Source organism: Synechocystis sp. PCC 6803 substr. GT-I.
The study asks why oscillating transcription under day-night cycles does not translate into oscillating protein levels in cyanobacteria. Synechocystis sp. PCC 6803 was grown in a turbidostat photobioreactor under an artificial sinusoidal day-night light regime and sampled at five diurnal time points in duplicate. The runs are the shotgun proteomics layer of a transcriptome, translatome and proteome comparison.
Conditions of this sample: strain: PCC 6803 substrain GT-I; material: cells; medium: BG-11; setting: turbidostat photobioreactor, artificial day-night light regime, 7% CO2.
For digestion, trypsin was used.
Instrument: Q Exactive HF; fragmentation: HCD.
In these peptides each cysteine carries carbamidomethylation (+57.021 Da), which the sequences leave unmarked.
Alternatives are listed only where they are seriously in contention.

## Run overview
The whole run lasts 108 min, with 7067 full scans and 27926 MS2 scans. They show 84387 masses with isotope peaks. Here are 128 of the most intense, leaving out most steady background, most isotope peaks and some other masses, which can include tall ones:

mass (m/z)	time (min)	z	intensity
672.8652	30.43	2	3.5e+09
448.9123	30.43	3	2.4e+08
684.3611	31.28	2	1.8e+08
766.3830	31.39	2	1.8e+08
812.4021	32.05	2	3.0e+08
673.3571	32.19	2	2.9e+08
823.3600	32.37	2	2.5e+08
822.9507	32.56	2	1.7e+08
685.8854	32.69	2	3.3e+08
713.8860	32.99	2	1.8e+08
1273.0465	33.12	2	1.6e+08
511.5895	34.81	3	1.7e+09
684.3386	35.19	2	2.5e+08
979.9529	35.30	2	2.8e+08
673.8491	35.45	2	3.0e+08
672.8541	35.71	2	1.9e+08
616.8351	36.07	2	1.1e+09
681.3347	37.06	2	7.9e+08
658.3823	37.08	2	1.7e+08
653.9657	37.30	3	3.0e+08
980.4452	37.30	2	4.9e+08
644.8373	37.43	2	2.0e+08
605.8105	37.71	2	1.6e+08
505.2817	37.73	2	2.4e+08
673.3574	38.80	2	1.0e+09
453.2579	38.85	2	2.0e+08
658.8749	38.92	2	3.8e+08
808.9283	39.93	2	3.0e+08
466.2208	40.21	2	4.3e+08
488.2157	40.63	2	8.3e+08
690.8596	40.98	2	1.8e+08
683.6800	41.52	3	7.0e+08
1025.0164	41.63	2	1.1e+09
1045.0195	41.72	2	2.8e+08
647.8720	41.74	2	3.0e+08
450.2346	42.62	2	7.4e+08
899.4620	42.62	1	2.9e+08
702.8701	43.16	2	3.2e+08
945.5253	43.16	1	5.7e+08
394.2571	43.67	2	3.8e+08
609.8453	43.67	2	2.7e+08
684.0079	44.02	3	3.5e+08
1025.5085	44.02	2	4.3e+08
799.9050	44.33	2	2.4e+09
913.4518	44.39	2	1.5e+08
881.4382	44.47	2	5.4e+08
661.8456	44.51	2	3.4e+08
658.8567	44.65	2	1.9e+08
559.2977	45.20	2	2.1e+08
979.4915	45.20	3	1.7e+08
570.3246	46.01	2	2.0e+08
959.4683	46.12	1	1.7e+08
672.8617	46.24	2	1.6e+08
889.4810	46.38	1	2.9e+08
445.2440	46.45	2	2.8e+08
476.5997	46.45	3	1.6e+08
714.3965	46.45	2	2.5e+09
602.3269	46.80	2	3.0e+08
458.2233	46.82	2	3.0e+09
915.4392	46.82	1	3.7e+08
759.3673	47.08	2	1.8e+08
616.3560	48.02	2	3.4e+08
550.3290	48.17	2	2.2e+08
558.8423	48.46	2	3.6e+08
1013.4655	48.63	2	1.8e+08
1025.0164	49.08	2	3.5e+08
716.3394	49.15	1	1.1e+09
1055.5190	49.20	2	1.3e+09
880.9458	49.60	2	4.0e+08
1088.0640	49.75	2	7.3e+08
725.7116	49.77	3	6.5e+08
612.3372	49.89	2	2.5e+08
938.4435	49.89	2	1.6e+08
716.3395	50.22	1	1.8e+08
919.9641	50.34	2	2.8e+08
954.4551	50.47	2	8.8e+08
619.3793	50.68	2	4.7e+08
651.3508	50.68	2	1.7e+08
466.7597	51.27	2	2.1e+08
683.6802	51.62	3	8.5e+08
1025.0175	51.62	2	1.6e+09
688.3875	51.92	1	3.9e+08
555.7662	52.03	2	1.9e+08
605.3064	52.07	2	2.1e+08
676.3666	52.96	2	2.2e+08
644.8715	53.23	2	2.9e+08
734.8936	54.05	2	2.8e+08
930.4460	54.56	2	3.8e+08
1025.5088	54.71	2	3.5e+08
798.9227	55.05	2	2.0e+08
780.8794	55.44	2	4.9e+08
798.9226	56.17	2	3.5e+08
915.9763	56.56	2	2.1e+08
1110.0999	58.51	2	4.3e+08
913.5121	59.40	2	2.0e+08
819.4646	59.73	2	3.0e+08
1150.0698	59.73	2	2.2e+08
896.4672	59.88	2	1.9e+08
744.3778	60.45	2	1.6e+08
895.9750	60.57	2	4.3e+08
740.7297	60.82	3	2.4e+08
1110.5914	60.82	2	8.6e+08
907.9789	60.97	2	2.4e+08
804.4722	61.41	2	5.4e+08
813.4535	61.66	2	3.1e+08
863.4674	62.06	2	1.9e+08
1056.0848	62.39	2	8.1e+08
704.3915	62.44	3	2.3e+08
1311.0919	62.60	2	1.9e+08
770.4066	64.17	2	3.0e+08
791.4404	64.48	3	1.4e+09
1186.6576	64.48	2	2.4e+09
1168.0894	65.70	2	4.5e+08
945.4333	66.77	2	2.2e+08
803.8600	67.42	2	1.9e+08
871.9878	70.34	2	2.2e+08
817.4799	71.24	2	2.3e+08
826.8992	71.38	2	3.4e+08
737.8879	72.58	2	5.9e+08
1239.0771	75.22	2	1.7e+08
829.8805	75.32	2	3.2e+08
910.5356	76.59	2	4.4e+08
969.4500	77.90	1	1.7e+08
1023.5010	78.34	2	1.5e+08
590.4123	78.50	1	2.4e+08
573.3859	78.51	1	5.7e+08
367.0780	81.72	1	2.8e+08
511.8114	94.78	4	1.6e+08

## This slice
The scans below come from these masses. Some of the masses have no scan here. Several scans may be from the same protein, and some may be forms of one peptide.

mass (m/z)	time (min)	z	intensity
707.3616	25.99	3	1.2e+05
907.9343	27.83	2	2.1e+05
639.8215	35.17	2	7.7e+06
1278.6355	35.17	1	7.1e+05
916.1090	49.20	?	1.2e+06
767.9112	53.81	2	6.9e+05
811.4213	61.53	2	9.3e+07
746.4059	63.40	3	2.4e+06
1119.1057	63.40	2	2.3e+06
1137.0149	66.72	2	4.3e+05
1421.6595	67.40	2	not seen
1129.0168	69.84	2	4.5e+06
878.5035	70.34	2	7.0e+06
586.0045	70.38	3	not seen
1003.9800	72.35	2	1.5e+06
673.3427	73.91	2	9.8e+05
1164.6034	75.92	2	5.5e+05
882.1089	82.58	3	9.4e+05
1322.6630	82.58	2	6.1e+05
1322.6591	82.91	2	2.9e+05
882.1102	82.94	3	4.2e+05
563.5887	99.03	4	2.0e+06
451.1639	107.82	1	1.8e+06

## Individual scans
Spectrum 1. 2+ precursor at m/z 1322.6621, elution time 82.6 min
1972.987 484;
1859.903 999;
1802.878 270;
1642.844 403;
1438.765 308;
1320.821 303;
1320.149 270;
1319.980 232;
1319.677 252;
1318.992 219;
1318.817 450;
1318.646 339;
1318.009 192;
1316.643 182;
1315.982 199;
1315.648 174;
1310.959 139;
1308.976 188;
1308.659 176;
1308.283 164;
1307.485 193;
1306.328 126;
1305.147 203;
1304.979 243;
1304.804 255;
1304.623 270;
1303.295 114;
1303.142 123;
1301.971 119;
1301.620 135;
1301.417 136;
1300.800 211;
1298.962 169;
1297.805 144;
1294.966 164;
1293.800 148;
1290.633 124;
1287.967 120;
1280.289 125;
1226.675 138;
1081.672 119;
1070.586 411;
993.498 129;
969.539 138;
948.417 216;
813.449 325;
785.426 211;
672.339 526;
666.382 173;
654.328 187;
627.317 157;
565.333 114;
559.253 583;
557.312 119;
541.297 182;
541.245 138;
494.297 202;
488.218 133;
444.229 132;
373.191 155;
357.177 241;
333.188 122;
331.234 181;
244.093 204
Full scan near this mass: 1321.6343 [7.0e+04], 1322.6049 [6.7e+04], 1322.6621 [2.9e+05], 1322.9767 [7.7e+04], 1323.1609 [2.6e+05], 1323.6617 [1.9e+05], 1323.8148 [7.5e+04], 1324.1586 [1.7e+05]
Peptide call: DAGLMALLGCGFDPGVTGVFTAYALK - confident, 99%
Source protein: Carboxyaminopropylagmatine dehydrogenase (slr0049, Q55131)
Ion assignments: 331.23 y3, 494.30 y4, 565.33 y5, 666.38 y6, 813.45 y7, 969.54 y9, 1070.59 y10, 1226.68 y12, 1438.77 y14, 1642.84 y16, 1802.88 y17, 1859.90 y18, 1972.99 y19, 244.09 b3, 357.18 b4, 488.22 b5, 559.25 b6, 672.34 b7, 785.43 b8, 541.25 b6-H2O, 654.33 b7-H2O, 373.19 int. AGLM, 444.23 int. LLGC

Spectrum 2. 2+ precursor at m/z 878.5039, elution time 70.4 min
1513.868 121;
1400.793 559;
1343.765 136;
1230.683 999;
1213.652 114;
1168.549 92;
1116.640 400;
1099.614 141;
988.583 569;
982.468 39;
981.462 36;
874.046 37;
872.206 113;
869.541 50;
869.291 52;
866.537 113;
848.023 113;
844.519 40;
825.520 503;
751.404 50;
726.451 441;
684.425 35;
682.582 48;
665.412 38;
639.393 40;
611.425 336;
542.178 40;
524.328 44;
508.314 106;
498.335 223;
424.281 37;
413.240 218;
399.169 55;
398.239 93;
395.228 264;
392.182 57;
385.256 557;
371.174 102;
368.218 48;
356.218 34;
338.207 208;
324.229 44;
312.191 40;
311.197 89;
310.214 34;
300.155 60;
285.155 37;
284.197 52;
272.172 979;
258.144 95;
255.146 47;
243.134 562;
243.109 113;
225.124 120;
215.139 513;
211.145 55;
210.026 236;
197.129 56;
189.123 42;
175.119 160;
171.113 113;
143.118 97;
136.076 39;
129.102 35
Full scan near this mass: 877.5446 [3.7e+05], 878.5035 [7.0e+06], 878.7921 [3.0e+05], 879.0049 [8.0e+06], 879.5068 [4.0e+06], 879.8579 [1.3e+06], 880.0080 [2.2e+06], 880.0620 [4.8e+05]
Peptide call: ELLGLNQYVDLIIPR - confident, 99%
Source protein: Gamma-glutamyl phosphate reductase 1 (proA1, P54902)
Ion assignments: 175.12 y1, 272.17 y2, 385.26 y3, 498.34 y4, 611.43 y5, 726.45 y6, 825.52 y7, 988.58 y8, 1116.64 y9, 1230.68 y10, 1343.77 y11, 1400.79 y12, 1513.87 y13, 243.13 b2, 356.22 b3, 413.24 b4, 255.15 y2-NH3, 1099.61 y9-NH3, 1213.65 y10-NH3, 225.12 b2-H2O, 338.21 b3-H2O, 395.23 b4-H2O, 508.31 b5-H2O, 751.40 b7-NH3, 215.14 a2, 143.12 int. LG-CO, 171.11 int. LG, 211.15 int. IP, 243.11 int. NQ, 284.20 int. LLG, 285.16 int. GLN, 324.23 int. IIP, 398.24 int. LGLN, 136.08 imm Y

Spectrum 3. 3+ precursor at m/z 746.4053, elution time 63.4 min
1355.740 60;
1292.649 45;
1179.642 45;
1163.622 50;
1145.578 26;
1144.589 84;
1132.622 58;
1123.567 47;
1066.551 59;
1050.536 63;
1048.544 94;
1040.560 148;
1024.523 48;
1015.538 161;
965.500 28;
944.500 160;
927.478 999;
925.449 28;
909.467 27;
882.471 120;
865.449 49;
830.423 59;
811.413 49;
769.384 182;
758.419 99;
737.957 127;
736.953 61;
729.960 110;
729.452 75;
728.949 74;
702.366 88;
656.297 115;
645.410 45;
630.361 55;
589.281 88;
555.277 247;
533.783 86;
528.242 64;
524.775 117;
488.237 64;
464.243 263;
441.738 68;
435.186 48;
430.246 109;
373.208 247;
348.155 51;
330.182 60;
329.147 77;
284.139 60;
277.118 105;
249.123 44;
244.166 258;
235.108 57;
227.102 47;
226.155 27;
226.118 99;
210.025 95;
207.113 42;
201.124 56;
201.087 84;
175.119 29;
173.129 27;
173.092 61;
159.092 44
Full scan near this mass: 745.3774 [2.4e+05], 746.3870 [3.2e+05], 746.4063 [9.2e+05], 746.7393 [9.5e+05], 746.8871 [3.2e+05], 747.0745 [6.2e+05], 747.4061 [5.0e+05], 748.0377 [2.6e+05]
Peptide call: AEQQAQILTTLLPQLTDPEK - fairly confident, 95%
Source protein: Mini-ribonuclease 3 (mrnC, P74327)
Ion assignments: 373.21 y3, 488.24 y4, 589.28 y5, 702.37 y6, 830.42 y7, 927.48 y8, 464.24 y8(2+), 1040.56 y9, 1355.74 y12, 201.09 b2, 329.15 b3, 528.24 b5, 656.30 b6, 769.38 b7, 882.47 b8, 909.47 y8-H2O, 865.45 b8-NH3, 965.50 b9-H2O, 1066.55 b10-H2O, 1179.64 b11-H2O, 173.09 a2, 226.12 int. PQ, 227.10 int. PE, 555.28 int. PQLTD

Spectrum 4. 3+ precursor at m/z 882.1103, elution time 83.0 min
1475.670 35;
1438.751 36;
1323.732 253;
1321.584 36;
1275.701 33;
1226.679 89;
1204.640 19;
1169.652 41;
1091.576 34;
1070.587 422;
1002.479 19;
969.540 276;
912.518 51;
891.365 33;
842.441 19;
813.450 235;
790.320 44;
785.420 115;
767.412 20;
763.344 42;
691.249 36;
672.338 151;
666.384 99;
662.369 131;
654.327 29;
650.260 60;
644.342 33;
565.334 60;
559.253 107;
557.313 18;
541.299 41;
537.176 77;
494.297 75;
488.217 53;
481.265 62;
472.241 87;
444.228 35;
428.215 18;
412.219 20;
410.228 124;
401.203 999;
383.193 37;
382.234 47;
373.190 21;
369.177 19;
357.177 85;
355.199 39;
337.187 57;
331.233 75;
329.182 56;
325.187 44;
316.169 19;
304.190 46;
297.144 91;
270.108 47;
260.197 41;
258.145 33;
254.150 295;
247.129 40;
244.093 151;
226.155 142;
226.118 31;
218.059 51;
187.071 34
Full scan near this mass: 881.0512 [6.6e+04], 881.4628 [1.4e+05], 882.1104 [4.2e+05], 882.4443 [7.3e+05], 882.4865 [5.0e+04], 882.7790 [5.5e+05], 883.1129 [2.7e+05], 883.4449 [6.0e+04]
The same neutral mass as scan 1, in a different charge state and at about the same time. Recurring here: that scan's y4, y5, y6, y7, y9, y10, y12 and y14.
Peptide call: DAGLMALLGCGFDPGVTGVFTAYALK - confident, 99%
Source protein: Carboxyaminopropylagmatine dehydrogenase (slr0049, Q55131)
Ion assignments: 260.20 y2, 331.23 y3, 494.30 y4, 565.33 y5, 666.38 y6, 813.45 y7, 912.52 y8, 969.54 y9, 1070.59 y10, 1169.65 y11, 1226.68 y12, 1323.73 y13, 662.37 y13(2+), 1438.75 y14, 187.07 b2, 244.09 b3, 357.18 b4, 488.22 b5, 559.25 b6, 672.34 b7, 785.42 b8, 842.44 b9, 1002.48 b10, 1321.58 b13, 1475.67 b15, 654.33 b7-H2O, 767.41 b8-H2O, 329.18 a4, 644.34 a7, 218.06 int. GC, 254.15 int. PGV, 258.15 int. GVT, 270.11 int. DPG, 316.17 int. LMA, 355.20 int. PGVT, 369.18 int. DPGV, 373.19 int. AGLM, 412.22 int. PGVTG, 444.23 int. LLGC

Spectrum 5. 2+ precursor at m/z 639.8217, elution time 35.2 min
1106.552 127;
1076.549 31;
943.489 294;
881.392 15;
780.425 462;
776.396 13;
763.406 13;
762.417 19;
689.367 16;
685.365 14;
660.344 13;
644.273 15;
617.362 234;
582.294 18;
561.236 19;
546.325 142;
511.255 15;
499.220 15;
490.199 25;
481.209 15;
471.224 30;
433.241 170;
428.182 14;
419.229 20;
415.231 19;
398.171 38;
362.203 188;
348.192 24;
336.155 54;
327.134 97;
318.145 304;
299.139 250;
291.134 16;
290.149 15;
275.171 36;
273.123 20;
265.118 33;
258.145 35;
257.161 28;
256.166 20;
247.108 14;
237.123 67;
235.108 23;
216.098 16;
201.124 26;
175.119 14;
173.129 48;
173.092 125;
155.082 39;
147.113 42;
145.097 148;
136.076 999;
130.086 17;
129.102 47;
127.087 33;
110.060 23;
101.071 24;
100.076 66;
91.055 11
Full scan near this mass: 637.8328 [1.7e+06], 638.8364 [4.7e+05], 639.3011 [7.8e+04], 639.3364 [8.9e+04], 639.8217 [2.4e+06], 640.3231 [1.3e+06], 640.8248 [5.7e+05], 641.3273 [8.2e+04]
Peptide call: ATYYYALASQK - confident, 99%
Source protein: Ycf54-like protein (slr1780, P72777)
Ion assignments: 147.11 y1, 275.17 y2, 362.20 y3, 433.24 y4, 546.33 y5, 617.36 y6, 780.43 y7, 943.49 y8, 1106.55 y9, 173.09 b2, 336.16 b3, 499.22 b4, 129.10 y1-H2O, 130.09 y1-NH3, 257.16 y2-H2O, 258.15 y2-NH3, 415.23 y4-H2O, 762.42 y7-H2O, 763.41 y7-NH3, 155.08 b2-H2O, 318.15 b3-H2O, 481.21 b4-H2O, 644.27 b5-H2O, 145.10 a2, 471.22 a4, 216.10 int. SQ, 235.11 int. YA, 237.12 int. TY-CO, 247.11 int. TY-H2O, 256.17 int. ALA, 265.12 int. TY, 299.14 int. YY-CO, 327.13 int. YY, 348.19 int. YAL, 398.17 int. YYA, 419.23 int. YALA, 428.18 int. TYY, 490.20 int. YYY, 511.26 int. YYAL, 561.24 int. YYYA, 101.07 imm Q, 136.08 imm Y

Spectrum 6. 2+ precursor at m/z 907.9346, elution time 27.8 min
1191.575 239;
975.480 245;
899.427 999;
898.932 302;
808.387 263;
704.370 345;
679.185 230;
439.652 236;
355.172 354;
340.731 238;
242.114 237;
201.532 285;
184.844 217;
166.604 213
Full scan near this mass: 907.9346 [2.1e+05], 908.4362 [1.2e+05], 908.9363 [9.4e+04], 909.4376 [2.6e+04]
Peptide call: (pyro)-QSRPSTAEAAEQISSNR - tentative, 60%
Source protein: Carboxysome assembly protein CcmN (ccmN, P72757), if the peptide is right
Ion assignments: 704.37 y6, 975.48 y9, 355.17 b3, 898.93 p-H2O(2+), 899.43 p-NH3(2+)

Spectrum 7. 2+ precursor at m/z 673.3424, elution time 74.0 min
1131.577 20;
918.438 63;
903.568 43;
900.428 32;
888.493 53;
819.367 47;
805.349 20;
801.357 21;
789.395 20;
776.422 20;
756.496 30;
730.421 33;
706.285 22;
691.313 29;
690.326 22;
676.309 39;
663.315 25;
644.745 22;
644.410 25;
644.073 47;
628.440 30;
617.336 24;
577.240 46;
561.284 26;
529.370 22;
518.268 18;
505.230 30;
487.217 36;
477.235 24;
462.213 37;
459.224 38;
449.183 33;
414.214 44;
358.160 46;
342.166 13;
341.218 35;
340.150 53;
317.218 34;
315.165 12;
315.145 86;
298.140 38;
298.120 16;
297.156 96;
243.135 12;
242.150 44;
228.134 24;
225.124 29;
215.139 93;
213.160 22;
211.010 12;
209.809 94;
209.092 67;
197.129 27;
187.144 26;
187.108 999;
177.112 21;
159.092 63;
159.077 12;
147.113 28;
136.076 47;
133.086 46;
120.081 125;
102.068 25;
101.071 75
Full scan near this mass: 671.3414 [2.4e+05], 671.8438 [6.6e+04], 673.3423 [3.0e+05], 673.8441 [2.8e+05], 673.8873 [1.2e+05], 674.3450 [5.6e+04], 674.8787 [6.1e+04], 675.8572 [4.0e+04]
Peptide call: EIDFWQVIQPA - confident, 99%
Source protein: Ycf54-like protein (slr1780, P72777)
Ion assignments: 187.11 y2, 315.17 y3, 243.14 b2, 358.16 b3, 505.23 b4, 691.31 b5, 819.37 b6, 918.44 b7, 297.16 y3-H2O, 298.14 y3-NH3, 225.12 b2-H2O, 340.15 b3-H2O, 487.22 b4-H2O, 801.36 b6-H2O, 900.43 b7-H2O, 215.14 a2, 477.24 a4, 663.32 a5, 213.16 int. VI, 228.13 int. QV, 242.15 int. IQ, 315.15 int. WQ, 341.22 int. QVI, 414.21 int. WQV, 449.18 int. DFW, 462.21 int. FWQ, 561.28 int. FWQV, 577.24 int. DFWQ, 101.07 imm Q, 120.08 imm F, 159.09 imm W

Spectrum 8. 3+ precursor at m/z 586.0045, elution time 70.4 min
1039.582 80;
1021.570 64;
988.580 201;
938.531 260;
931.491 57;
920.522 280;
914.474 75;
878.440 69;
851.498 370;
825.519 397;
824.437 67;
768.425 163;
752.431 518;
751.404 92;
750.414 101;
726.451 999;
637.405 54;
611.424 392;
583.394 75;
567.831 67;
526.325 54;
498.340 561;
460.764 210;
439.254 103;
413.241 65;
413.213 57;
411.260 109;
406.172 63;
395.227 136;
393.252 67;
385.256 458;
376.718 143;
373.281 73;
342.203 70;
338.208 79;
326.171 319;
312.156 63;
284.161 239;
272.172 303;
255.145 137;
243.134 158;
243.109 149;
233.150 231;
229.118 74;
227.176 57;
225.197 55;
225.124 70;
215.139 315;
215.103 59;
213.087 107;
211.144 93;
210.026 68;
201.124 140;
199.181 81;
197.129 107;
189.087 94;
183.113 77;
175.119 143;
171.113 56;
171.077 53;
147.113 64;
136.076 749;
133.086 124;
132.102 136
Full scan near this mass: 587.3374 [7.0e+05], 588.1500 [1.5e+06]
Same neutral mass as scan 2, in a different charge state and at about the same time. Shared peaks include that scan's y1, y2, y3, y4, y5, y6, y7 and y8.
Peptide call: ELLGLNQYVDLIIPR - confident, 99%
Source protein: Gamma-glutamyl phosphate reductase 1 (proA1, P54902)
Ion assignments: 175.12 y1, 272.17 y2, 385.26 y3, 498.34 y4, 611.42 y5, 726.45 y6, 825.52 y7, 988.58 y8, 243.13 b2, 413.24 b4, 526.33 b5, 768.43 b7, 931.49 b8, 255.15 y2-NH3, 225.12 b2-H2O, 338.21 b3-H2O, 395.23 b4-H2O, 750.41 b7-H2O, 751.40 b7-NH3, 215.14 a2, 171.11 int. LG, 199.18 int. LL-CO, 201.12 int. DL-CO, 211.14 int. IP, 215.10 int. VD, 227.18 int. LL, 229.12 int. DL, 243.11 int. NQ, 342.20 int. DLI, 406.17 int. NQY, 413.21 int. GLNQ, 136.08 imm Y

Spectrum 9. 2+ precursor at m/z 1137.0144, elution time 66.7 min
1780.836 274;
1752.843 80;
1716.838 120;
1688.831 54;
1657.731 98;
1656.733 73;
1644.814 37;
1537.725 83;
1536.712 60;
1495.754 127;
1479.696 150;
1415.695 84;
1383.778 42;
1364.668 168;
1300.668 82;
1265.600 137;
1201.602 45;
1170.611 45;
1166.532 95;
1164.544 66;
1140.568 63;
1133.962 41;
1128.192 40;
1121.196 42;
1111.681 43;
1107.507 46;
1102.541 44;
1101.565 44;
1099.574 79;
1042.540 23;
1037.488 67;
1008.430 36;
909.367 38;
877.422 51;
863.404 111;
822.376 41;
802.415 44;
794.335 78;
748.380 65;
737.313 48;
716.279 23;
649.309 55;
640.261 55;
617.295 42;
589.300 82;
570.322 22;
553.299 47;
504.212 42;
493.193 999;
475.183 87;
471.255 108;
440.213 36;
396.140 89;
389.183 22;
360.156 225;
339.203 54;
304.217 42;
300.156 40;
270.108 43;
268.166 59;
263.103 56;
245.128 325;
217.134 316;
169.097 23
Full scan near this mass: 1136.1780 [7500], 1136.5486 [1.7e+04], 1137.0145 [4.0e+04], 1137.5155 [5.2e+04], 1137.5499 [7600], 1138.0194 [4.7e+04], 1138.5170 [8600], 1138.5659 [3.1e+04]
Peptide call: LGEM(ox)GLPWHEVVN(deam)GPFPFDD - confident, 99%
Source protein: Carboxyaminopropylagmatine dehydrogenase (slr0049, Q55131)
Ion assignments: 396.14 y3, 493.19 y4, 640.26 y5, 737.31 y6, 794.34 y7, 909.37 y8, 1008.43 y9, 1107.51 y10, 1656.73 y14, 300.16 b3, 504.21 b5, 617.30 b6, 1037.49 b9, 1166.53 b10, 1265.60 b11, 1364.67 b12, 1479.70 b13, 1536.71 b14, 1780.84 b16, 475.18 y4-H2O, 440.21 b5-CH4SO, 553.30 b6-CH4SO, 1201.60 b11-CH4SO, 1300.67 b12-CH4SO, 1415.70 b13-CH4SO, 1716.84 b16-CH4SO, 589.30 a6, 1752.84 a16, 217.13 int. PF-CO, 245.13 int. PF, 263.10 int. FD, 268.17 int. GLP, 270.11 int. N(deam)GP, 360.16 int. PFD, 649.31 int. PWHEV, 748.38 int. PWHEVV, 1537.73 b14 13C, 1657.73 y14 13C

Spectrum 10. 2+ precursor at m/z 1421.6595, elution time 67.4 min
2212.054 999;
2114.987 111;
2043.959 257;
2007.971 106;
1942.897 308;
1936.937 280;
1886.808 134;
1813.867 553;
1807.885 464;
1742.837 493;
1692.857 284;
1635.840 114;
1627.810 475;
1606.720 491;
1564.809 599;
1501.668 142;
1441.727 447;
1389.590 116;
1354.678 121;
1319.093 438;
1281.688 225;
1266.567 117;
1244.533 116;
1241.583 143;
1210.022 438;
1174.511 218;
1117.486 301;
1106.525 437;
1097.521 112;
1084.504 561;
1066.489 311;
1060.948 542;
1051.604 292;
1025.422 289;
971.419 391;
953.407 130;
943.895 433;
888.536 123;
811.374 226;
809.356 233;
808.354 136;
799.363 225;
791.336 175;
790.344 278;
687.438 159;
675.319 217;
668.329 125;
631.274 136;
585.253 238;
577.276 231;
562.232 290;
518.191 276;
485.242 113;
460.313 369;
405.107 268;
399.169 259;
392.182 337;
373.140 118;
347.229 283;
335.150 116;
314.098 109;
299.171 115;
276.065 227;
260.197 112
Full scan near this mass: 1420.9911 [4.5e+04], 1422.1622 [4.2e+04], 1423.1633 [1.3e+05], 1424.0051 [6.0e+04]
Peptide call: LIDCEPATEADWCTEYSDLILSIK - confident, 99%
Source protein: Gamma-glutamyl phosphate reductase 1 (proA1, P54902)
Ion assignments: 260.20 y2, 347.23 y3, 460.31 y4, 888.54 y8, 1051.60 y9, 1281.69 y11, 1441.73 y12, 1627.81 y13, 1742.84 y14, 1813.87 y15, 1942.90 y16, 2043.96 y17, 2114.99 y18, 2212.05 y19, 1106.53 y19(2+), 631.27 b5, 799.36 b7, 1097.52 y19-H2O(2+), 405.11 int. DCE, 518.19 int. IDCE, 585.25 int. PATEAD

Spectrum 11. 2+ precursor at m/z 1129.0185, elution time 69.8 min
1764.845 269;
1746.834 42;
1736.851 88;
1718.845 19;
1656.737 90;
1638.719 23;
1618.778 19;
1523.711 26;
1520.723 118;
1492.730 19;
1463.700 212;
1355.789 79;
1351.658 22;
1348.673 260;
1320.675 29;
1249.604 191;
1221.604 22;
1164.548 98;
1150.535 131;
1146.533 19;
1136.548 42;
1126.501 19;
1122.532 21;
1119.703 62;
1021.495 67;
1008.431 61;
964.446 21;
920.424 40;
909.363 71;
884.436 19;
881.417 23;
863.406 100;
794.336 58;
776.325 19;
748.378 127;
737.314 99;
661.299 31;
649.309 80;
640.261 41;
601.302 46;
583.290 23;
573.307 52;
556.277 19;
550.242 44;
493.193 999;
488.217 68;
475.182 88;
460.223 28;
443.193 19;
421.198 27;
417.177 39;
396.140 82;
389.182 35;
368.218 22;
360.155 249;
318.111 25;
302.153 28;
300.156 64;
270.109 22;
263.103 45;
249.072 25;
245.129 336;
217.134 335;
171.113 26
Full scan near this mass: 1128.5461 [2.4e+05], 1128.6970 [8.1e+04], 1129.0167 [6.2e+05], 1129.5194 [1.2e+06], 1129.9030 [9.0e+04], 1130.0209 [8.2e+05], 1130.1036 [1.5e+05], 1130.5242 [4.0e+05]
Against scan 9, this peptide measures about 15.99 Da lighter. Shared peaks include scan 9's y3, y4, y5, y6, y7, y8, y9 and y14. Moved by the same mass: that scan's b5 to 488.22, b6 to 601.30, b9 to 1021.50, b10 to 1150.54, b11 to 1249.60.
Peptide call: LGEMGLPWHEVVN(deam)GPFPFDD - confident, 99%
Source protein: Carboxyaminopropylagmatine dehydrogenase (slr0049, Q55131)
Ion assignments: 249.07 y2, 396.14 y3, 493.19 y4, 640.26 y5, 737.31 y6, 794.34 y7, 909.36 y8, 1008.43 y9, 1656.74 y14, 171.11 b2, 300.16 b3, 488.22 b5, 601.30 b6, 884.44 b8, 1021.50 b9, 1150.54 b10, 1249.60 b11, 1348.67 b12, 1463.70 b13, 1520.72 b14, 1764.85 b16, 475.18 y4-H2O, 776.33 y7-H2O, 1638.72 y14-H2O, 583.29 b6-H2O, 1746.83 b16-H2O, 460.22 a5, 573.31 a6, 1221.60 a11, 1320.68 a12, 1492.73 a14, 1736.85 a16, 217.13 int. PF-CO, 245.13 int. PF, 263.10 int. FD, 270.11 int. N(deam)GP, 302.15 int. MGL, 318.11 int. GEM, 360.16 int. PFD, 417.18 int. N(deam)GPF, 421.20 int. PWH, 550.24 int. PWHE, 649.31 int. PWHEV, 748.38 int. PWHEVV

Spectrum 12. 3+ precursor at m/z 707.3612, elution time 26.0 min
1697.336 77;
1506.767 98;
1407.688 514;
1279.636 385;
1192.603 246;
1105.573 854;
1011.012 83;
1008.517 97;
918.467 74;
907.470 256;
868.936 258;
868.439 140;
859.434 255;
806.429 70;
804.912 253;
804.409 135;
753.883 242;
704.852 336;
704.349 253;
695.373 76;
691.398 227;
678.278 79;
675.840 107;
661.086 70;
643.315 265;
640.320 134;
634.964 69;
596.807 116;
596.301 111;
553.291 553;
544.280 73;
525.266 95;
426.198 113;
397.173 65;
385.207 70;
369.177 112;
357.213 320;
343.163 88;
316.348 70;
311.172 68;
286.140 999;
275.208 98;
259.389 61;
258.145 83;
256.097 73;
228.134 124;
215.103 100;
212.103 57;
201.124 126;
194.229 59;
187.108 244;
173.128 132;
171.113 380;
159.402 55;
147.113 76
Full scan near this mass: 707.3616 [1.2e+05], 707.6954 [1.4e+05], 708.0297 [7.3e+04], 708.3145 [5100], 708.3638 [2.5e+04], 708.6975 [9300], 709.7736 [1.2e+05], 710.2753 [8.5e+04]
Peptide call: VADVQTVGASSPTTDSVTEKK - confident, 99%
Source protein: Carboxysome assembly protein CcmN (ccmN, P72757)
Ion assignments: 147.11 y1, 275.21 y2, 691.40 y6, 806.43 y7, 907.47 y8, 1008.52 y9, 1105.57 y10, 553.29 y10(2+), 1192.60 y11, 596.81 y11(2+), 1279.64 y12, 640.32 y12(2+), 675.84 y13(2+), 1407.69 y14, 704.35 y14(2+), 1506.77 y15, 753.88 y15(2+), 804.41 y16(2+), 868.44 y17(2+), 1011.01 y20(2+), 171.11 b2, 286.14 b3, 385.21 b4, 544.28 y10-H2O(2+), 859.43 y17-H2O(2+), 596.30 b6-H2O, 695.37 b7-H2O, 258.15 a3, 357.21 a4, 173.13 int. TV-CO, 187.11 int. SV, 201.12 int. TV, 215.10 int. DV, 228.13 int. VQ, 343.16 int. DVQ, 704.85 y14(2+) 13C, 804.91 y16(2+) 13C, 868.94 y17(2+) 13C

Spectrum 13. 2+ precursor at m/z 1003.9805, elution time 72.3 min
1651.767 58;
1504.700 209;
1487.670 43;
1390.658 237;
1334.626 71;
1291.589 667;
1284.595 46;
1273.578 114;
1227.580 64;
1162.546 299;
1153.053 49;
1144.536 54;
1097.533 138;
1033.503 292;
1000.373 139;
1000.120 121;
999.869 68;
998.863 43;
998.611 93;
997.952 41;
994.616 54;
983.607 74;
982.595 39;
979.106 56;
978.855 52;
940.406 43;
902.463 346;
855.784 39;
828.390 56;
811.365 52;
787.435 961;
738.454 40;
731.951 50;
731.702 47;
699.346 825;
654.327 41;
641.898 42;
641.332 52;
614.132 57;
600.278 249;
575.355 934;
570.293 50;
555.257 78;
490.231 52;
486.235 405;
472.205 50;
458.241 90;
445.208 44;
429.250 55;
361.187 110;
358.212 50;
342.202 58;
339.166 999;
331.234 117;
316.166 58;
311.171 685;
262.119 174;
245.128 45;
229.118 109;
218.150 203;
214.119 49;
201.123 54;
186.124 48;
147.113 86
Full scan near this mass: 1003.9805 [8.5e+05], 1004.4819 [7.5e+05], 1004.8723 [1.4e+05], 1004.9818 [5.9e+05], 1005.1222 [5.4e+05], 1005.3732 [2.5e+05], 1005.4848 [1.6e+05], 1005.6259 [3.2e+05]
Peptide call: QAGVFNVEEMDPDPFLAK - confident, 99%
Source protein: Carboxyaminopropylagmatine dehydrogenase (slr0049, Q55131)
Ion assignments: 147.11 y1, 218.15 y2, 331.23 y3, 575.36 y5, 787.44 y7, 902.46 y8, 1033.50 y9, 1162.55 y10, 1291.59 y11, 1390.66 y12, 1504.70 y13, 1651.77 y14, 201.12 y2-NH3, 1144.54 y10-H2O, 1273.58 y11-H2O, 1487.67 y13-NH3, 339.17 b4-NH3, 486.24 b5-NH3, 600.28 b6-NH3, 699.35 b7-NH3, 828.39 b8-NH3, 186.12 int. NV-CO, 214.12 int. NV, 229.12 int. VE, 245.13 int. PF, 262.12 int. FN, 358.21 int. PFL, 361.19 int. VFN, 429.25 int. PFLA, 472.21 int. NVEE, 490.23 int. FNVE, 570.29 int. PDPFL, 641.33 int. PDPFLA

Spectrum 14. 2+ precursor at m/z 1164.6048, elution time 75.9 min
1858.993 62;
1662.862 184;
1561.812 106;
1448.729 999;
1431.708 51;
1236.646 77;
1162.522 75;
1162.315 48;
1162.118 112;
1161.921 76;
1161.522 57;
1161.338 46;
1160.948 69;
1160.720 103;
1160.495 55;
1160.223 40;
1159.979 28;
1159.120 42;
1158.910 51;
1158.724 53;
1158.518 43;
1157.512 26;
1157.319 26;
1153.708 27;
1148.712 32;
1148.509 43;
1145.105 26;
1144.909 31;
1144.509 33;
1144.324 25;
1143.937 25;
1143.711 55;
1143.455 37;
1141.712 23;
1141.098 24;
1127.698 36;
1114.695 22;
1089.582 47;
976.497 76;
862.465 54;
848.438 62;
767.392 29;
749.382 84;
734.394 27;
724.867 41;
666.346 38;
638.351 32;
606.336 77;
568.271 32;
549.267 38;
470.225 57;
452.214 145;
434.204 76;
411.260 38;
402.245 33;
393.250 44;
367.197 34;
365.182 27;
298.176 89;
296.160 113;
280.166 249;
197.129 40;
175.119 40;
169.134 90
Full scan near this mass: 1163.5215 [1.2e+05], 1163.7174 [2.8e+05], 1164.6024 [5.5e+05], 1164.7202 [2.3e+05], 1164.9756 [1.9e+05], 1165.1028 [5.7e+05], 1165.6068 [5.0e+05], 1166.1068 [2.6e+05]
Peptide call: (pyro)-QIASSPVTLPDFLQNQGFNLR - confident, 99%
Source protein: Ycf40 protein (ycf40, P72573)
Ion assignments: 175.12 y1, 402.25 y3, 606.34 y5, 734.39 y6, 848.44 y7, 976.50 y8, 1089.58 y9, 1236.65 y10, 1448.73 y12, 724.87 y12(2+), 1561.81 y13, 1662.86 y14, 1858.99 y16, 296.16 b3, 470.23 b5, 666.35 b7, 767.39 b8, 1431.71 y12-NH3, 365.18 b4-H2O, 452.21 b5-H2O, 549.27 b6-H2O, 749.38 b8-H2O, 862.47 b9-H2O, 197.13 a2, 638.35 a7, 280.17 int. PVT-H2O, 298.18 int. PVT, 411.26 int. PVTL

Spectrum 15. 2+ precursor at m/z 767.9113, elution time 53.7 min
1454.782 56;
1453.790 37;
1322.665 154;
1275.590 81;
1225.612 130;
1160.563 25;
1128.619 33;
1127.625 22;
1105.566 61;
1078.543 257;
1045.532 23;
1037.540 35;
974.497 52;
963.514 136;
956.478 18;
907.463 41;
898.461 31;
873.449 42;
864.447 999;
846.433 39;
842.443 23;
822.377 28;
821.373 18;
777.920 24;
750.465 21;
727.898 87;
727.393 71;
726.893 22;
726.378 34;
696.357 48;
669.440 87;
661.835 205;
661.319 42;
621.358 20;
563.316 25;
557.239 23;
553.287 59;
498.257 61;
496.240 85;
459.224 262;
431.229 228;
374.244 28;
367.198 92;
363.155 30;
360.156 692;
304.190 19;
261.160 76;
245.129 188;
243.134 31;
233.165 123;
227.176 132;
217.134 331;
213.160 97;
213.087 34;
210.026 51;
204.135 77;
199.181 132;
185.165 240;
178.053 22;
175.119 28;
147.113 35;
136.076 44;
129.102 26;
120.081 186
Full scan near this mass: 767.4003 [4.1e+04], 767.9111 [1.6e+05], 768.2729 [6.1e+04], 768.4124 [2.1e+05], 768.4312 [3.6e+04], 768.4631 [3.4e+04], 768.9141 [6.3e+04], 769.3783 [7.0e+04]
Peptide call: IVPFDVPASIEYGK - confident, 99%
Source protein: Sll0406 protein (sll0406, Q55122)
Ion assignments: 147.11 y1, 204.14 y2, 367.20 y3, 496.24 y4, 696.36 y6, 864.45 y8, 963.51 y9, 1078.54 y10, 1225.61 y11, 1322.67 y12, 661.84 y12(2+), 213.16 b2, 129.10 y1-H2O, 846.43 y8-H2O, 185.17 a2, 217.13 int. PF-CO, 243.13 int. IE, 245.13 int. PF, 360.16 int. PFD, 459.22 int. VPFD, 498.26 int. PASIE, 661.32 int. PASIEY, 120.08 imm F, 136.08 imm Y
Likely co-fragmented peptide: IFDDATFYSSLTR/2 at m/z 768.37, with 175.12 y1, 261.16 b2, 563.32 y5, 726.38 y6, 873.45 y7, 974.50 y8, 1045.53 y9, 1160.56 y10, 1275.59 y11

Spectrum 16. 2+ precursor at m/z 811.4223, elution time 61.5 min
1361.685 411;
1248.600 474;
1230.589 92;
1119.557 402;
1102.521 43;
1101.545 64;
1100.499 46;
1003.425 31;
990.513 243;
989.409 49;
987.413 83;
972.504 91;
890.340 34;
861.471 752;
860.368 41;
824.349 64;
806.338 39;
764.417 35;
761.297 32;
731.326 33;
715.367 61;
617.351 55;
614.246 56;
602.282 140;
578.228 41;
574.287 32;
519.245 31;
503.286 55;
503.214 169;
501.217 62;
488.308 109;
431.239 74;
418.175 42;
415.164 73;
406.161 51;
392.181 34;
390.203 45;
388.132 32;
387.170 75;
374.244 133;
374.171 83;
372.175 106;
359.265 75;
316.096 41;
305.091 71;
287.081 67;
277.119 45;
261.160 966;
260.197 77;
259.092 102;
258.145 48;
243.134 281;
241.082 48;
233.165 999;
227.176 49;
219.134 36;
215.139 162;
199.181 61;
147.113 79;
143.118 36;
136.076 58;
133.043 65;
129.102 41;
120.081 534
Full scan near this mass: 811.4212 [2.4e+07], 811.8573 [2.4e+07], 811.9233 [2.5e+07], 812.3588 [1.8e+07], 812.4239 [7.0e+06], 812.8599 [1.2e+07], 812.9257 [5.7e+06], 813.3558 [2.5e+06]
Peptide call: FLLEEEPFEEVLK - confident, 99%
Source protein: Ycf54-like protein (slr1780, P72777)
Ion assignments: 147.11 y1, 260.20 y2, 359.27 y3, 488.31 y4, 617.35 y5, 764.42 y6, 861.47 y7, 431.24 y7(2+), 990.51 y8, 1119.56 y9, 1248.60 y10, 1361.69 y11, 261.16 b2, 374.24 b3, 503.29 b4, 129.10 y1-H2O, 972.50 y8-H2O, 1101.55 y9-H2O, 1102.52 y9-NH3, 1230.59 y10-H2O, 233.17 a2, 199.18 int. LL-CO, 215.14 int. LE-CO, 227.18 int. LL, 241.08 int. EE-H2O, 243.13 int. LE, 259.09 int. EE, 277.12 int. FE, 372.18 int. LEE, 374.17 int. EPF, 388.13 int. EEE, 406.16 int. FEE, 501.22 int. LEEE, 503.21 int. EEPF, 602.28 int. PFEEV, 715.37 int. PFEEVL, 120.08 imm F

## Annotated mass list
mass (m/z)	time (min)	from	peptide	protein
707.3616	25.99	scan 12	VADVQTVGASSPTTDSVTEKK	ccmN
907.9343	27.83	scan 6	(pyro)-QSRPSTAEAAEQISSNR (uncertain)	ccmN, if the peptide is right
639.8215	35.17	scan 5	ATYYYALASQK	slr1780
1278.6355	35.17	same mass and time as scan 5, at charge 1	ATYYYALASQK	slr1780
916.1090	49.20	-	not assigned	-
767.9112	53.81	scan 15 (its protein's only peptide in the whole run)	IVPFDVPASIEYGK	Sll0406 protein (Q55122) (rests on one peptide)
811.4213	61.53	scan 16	FLLEEEPFEEVLK	slr1780
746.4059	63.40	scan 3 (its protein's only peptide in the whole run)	AEQQAQILTTLLPQLTDPEK	mrnC (rests on one peptide)
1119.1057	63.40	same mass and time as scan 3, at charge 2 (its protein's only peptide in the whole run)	AEQQAQILTTLLPQLTDPEK	mrnC (rests on one peptide)
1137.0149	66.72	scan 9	LGEM(ox)GLPWHEVVN(deam)GPFPFDD	slr0049
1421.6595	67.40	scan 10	LIDCEPATEADWCTEYSDLILSIK	proA1
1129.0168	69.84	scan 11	LGEMGLPWHEVVN(deam)GPFPFDD	slr0049
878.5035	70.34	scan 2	ELLGLNQYVDLIIPR	proA1
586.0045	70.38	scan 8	ELLGLNQYVDLIIPR	proA1
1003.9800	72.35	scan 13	QAGVFNVEEMDPDPFLAK	slr0049
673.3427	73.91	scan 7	EIDFWQVIQPA	slr1780
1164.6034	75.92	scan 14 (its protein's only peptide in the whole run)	(pyro)-QIASSPVTLPDFLQNQGFNLR	ycf40 (rests on one peptide)
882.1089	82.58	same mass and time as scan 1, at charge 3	DAGLMALLGCGFDPGVTGVFTAYALK	slr0049
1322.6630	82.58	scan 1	DAGLMALLGCGFDPGVTGVFTAYALK	slr0049
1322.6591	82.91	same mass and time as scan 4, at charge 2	DAGLMALLGCGFDPGVTGVFTAYALK	slr0049
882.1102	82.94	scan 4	DAGLMALLGCGFDPGVTGVFTAYALK	slr0049
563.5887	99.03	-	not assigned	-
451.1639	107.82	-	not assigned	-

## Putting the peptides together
- Scans 1, 4, 9, 11 and 13: 3 peptides of Carboxyaminopropylagmatine dehydrogenase (slr0049, Q55131). These scans cover residues 127-152 and 361-398 of its 398 residues.
- Scans 2, 8 and 10: 2 peptides of Gamma-glutamyl phosphate reductase 1 (proA1, P54902). These scans cover residues 192-206 and 299-322 of its 433 residues.
- Scans 5, 7 and 16: 3 peptides of Ycf54-like protein (slr1780, P72777). These scans cover residues 29-52 and 64-74 of its 133 residues.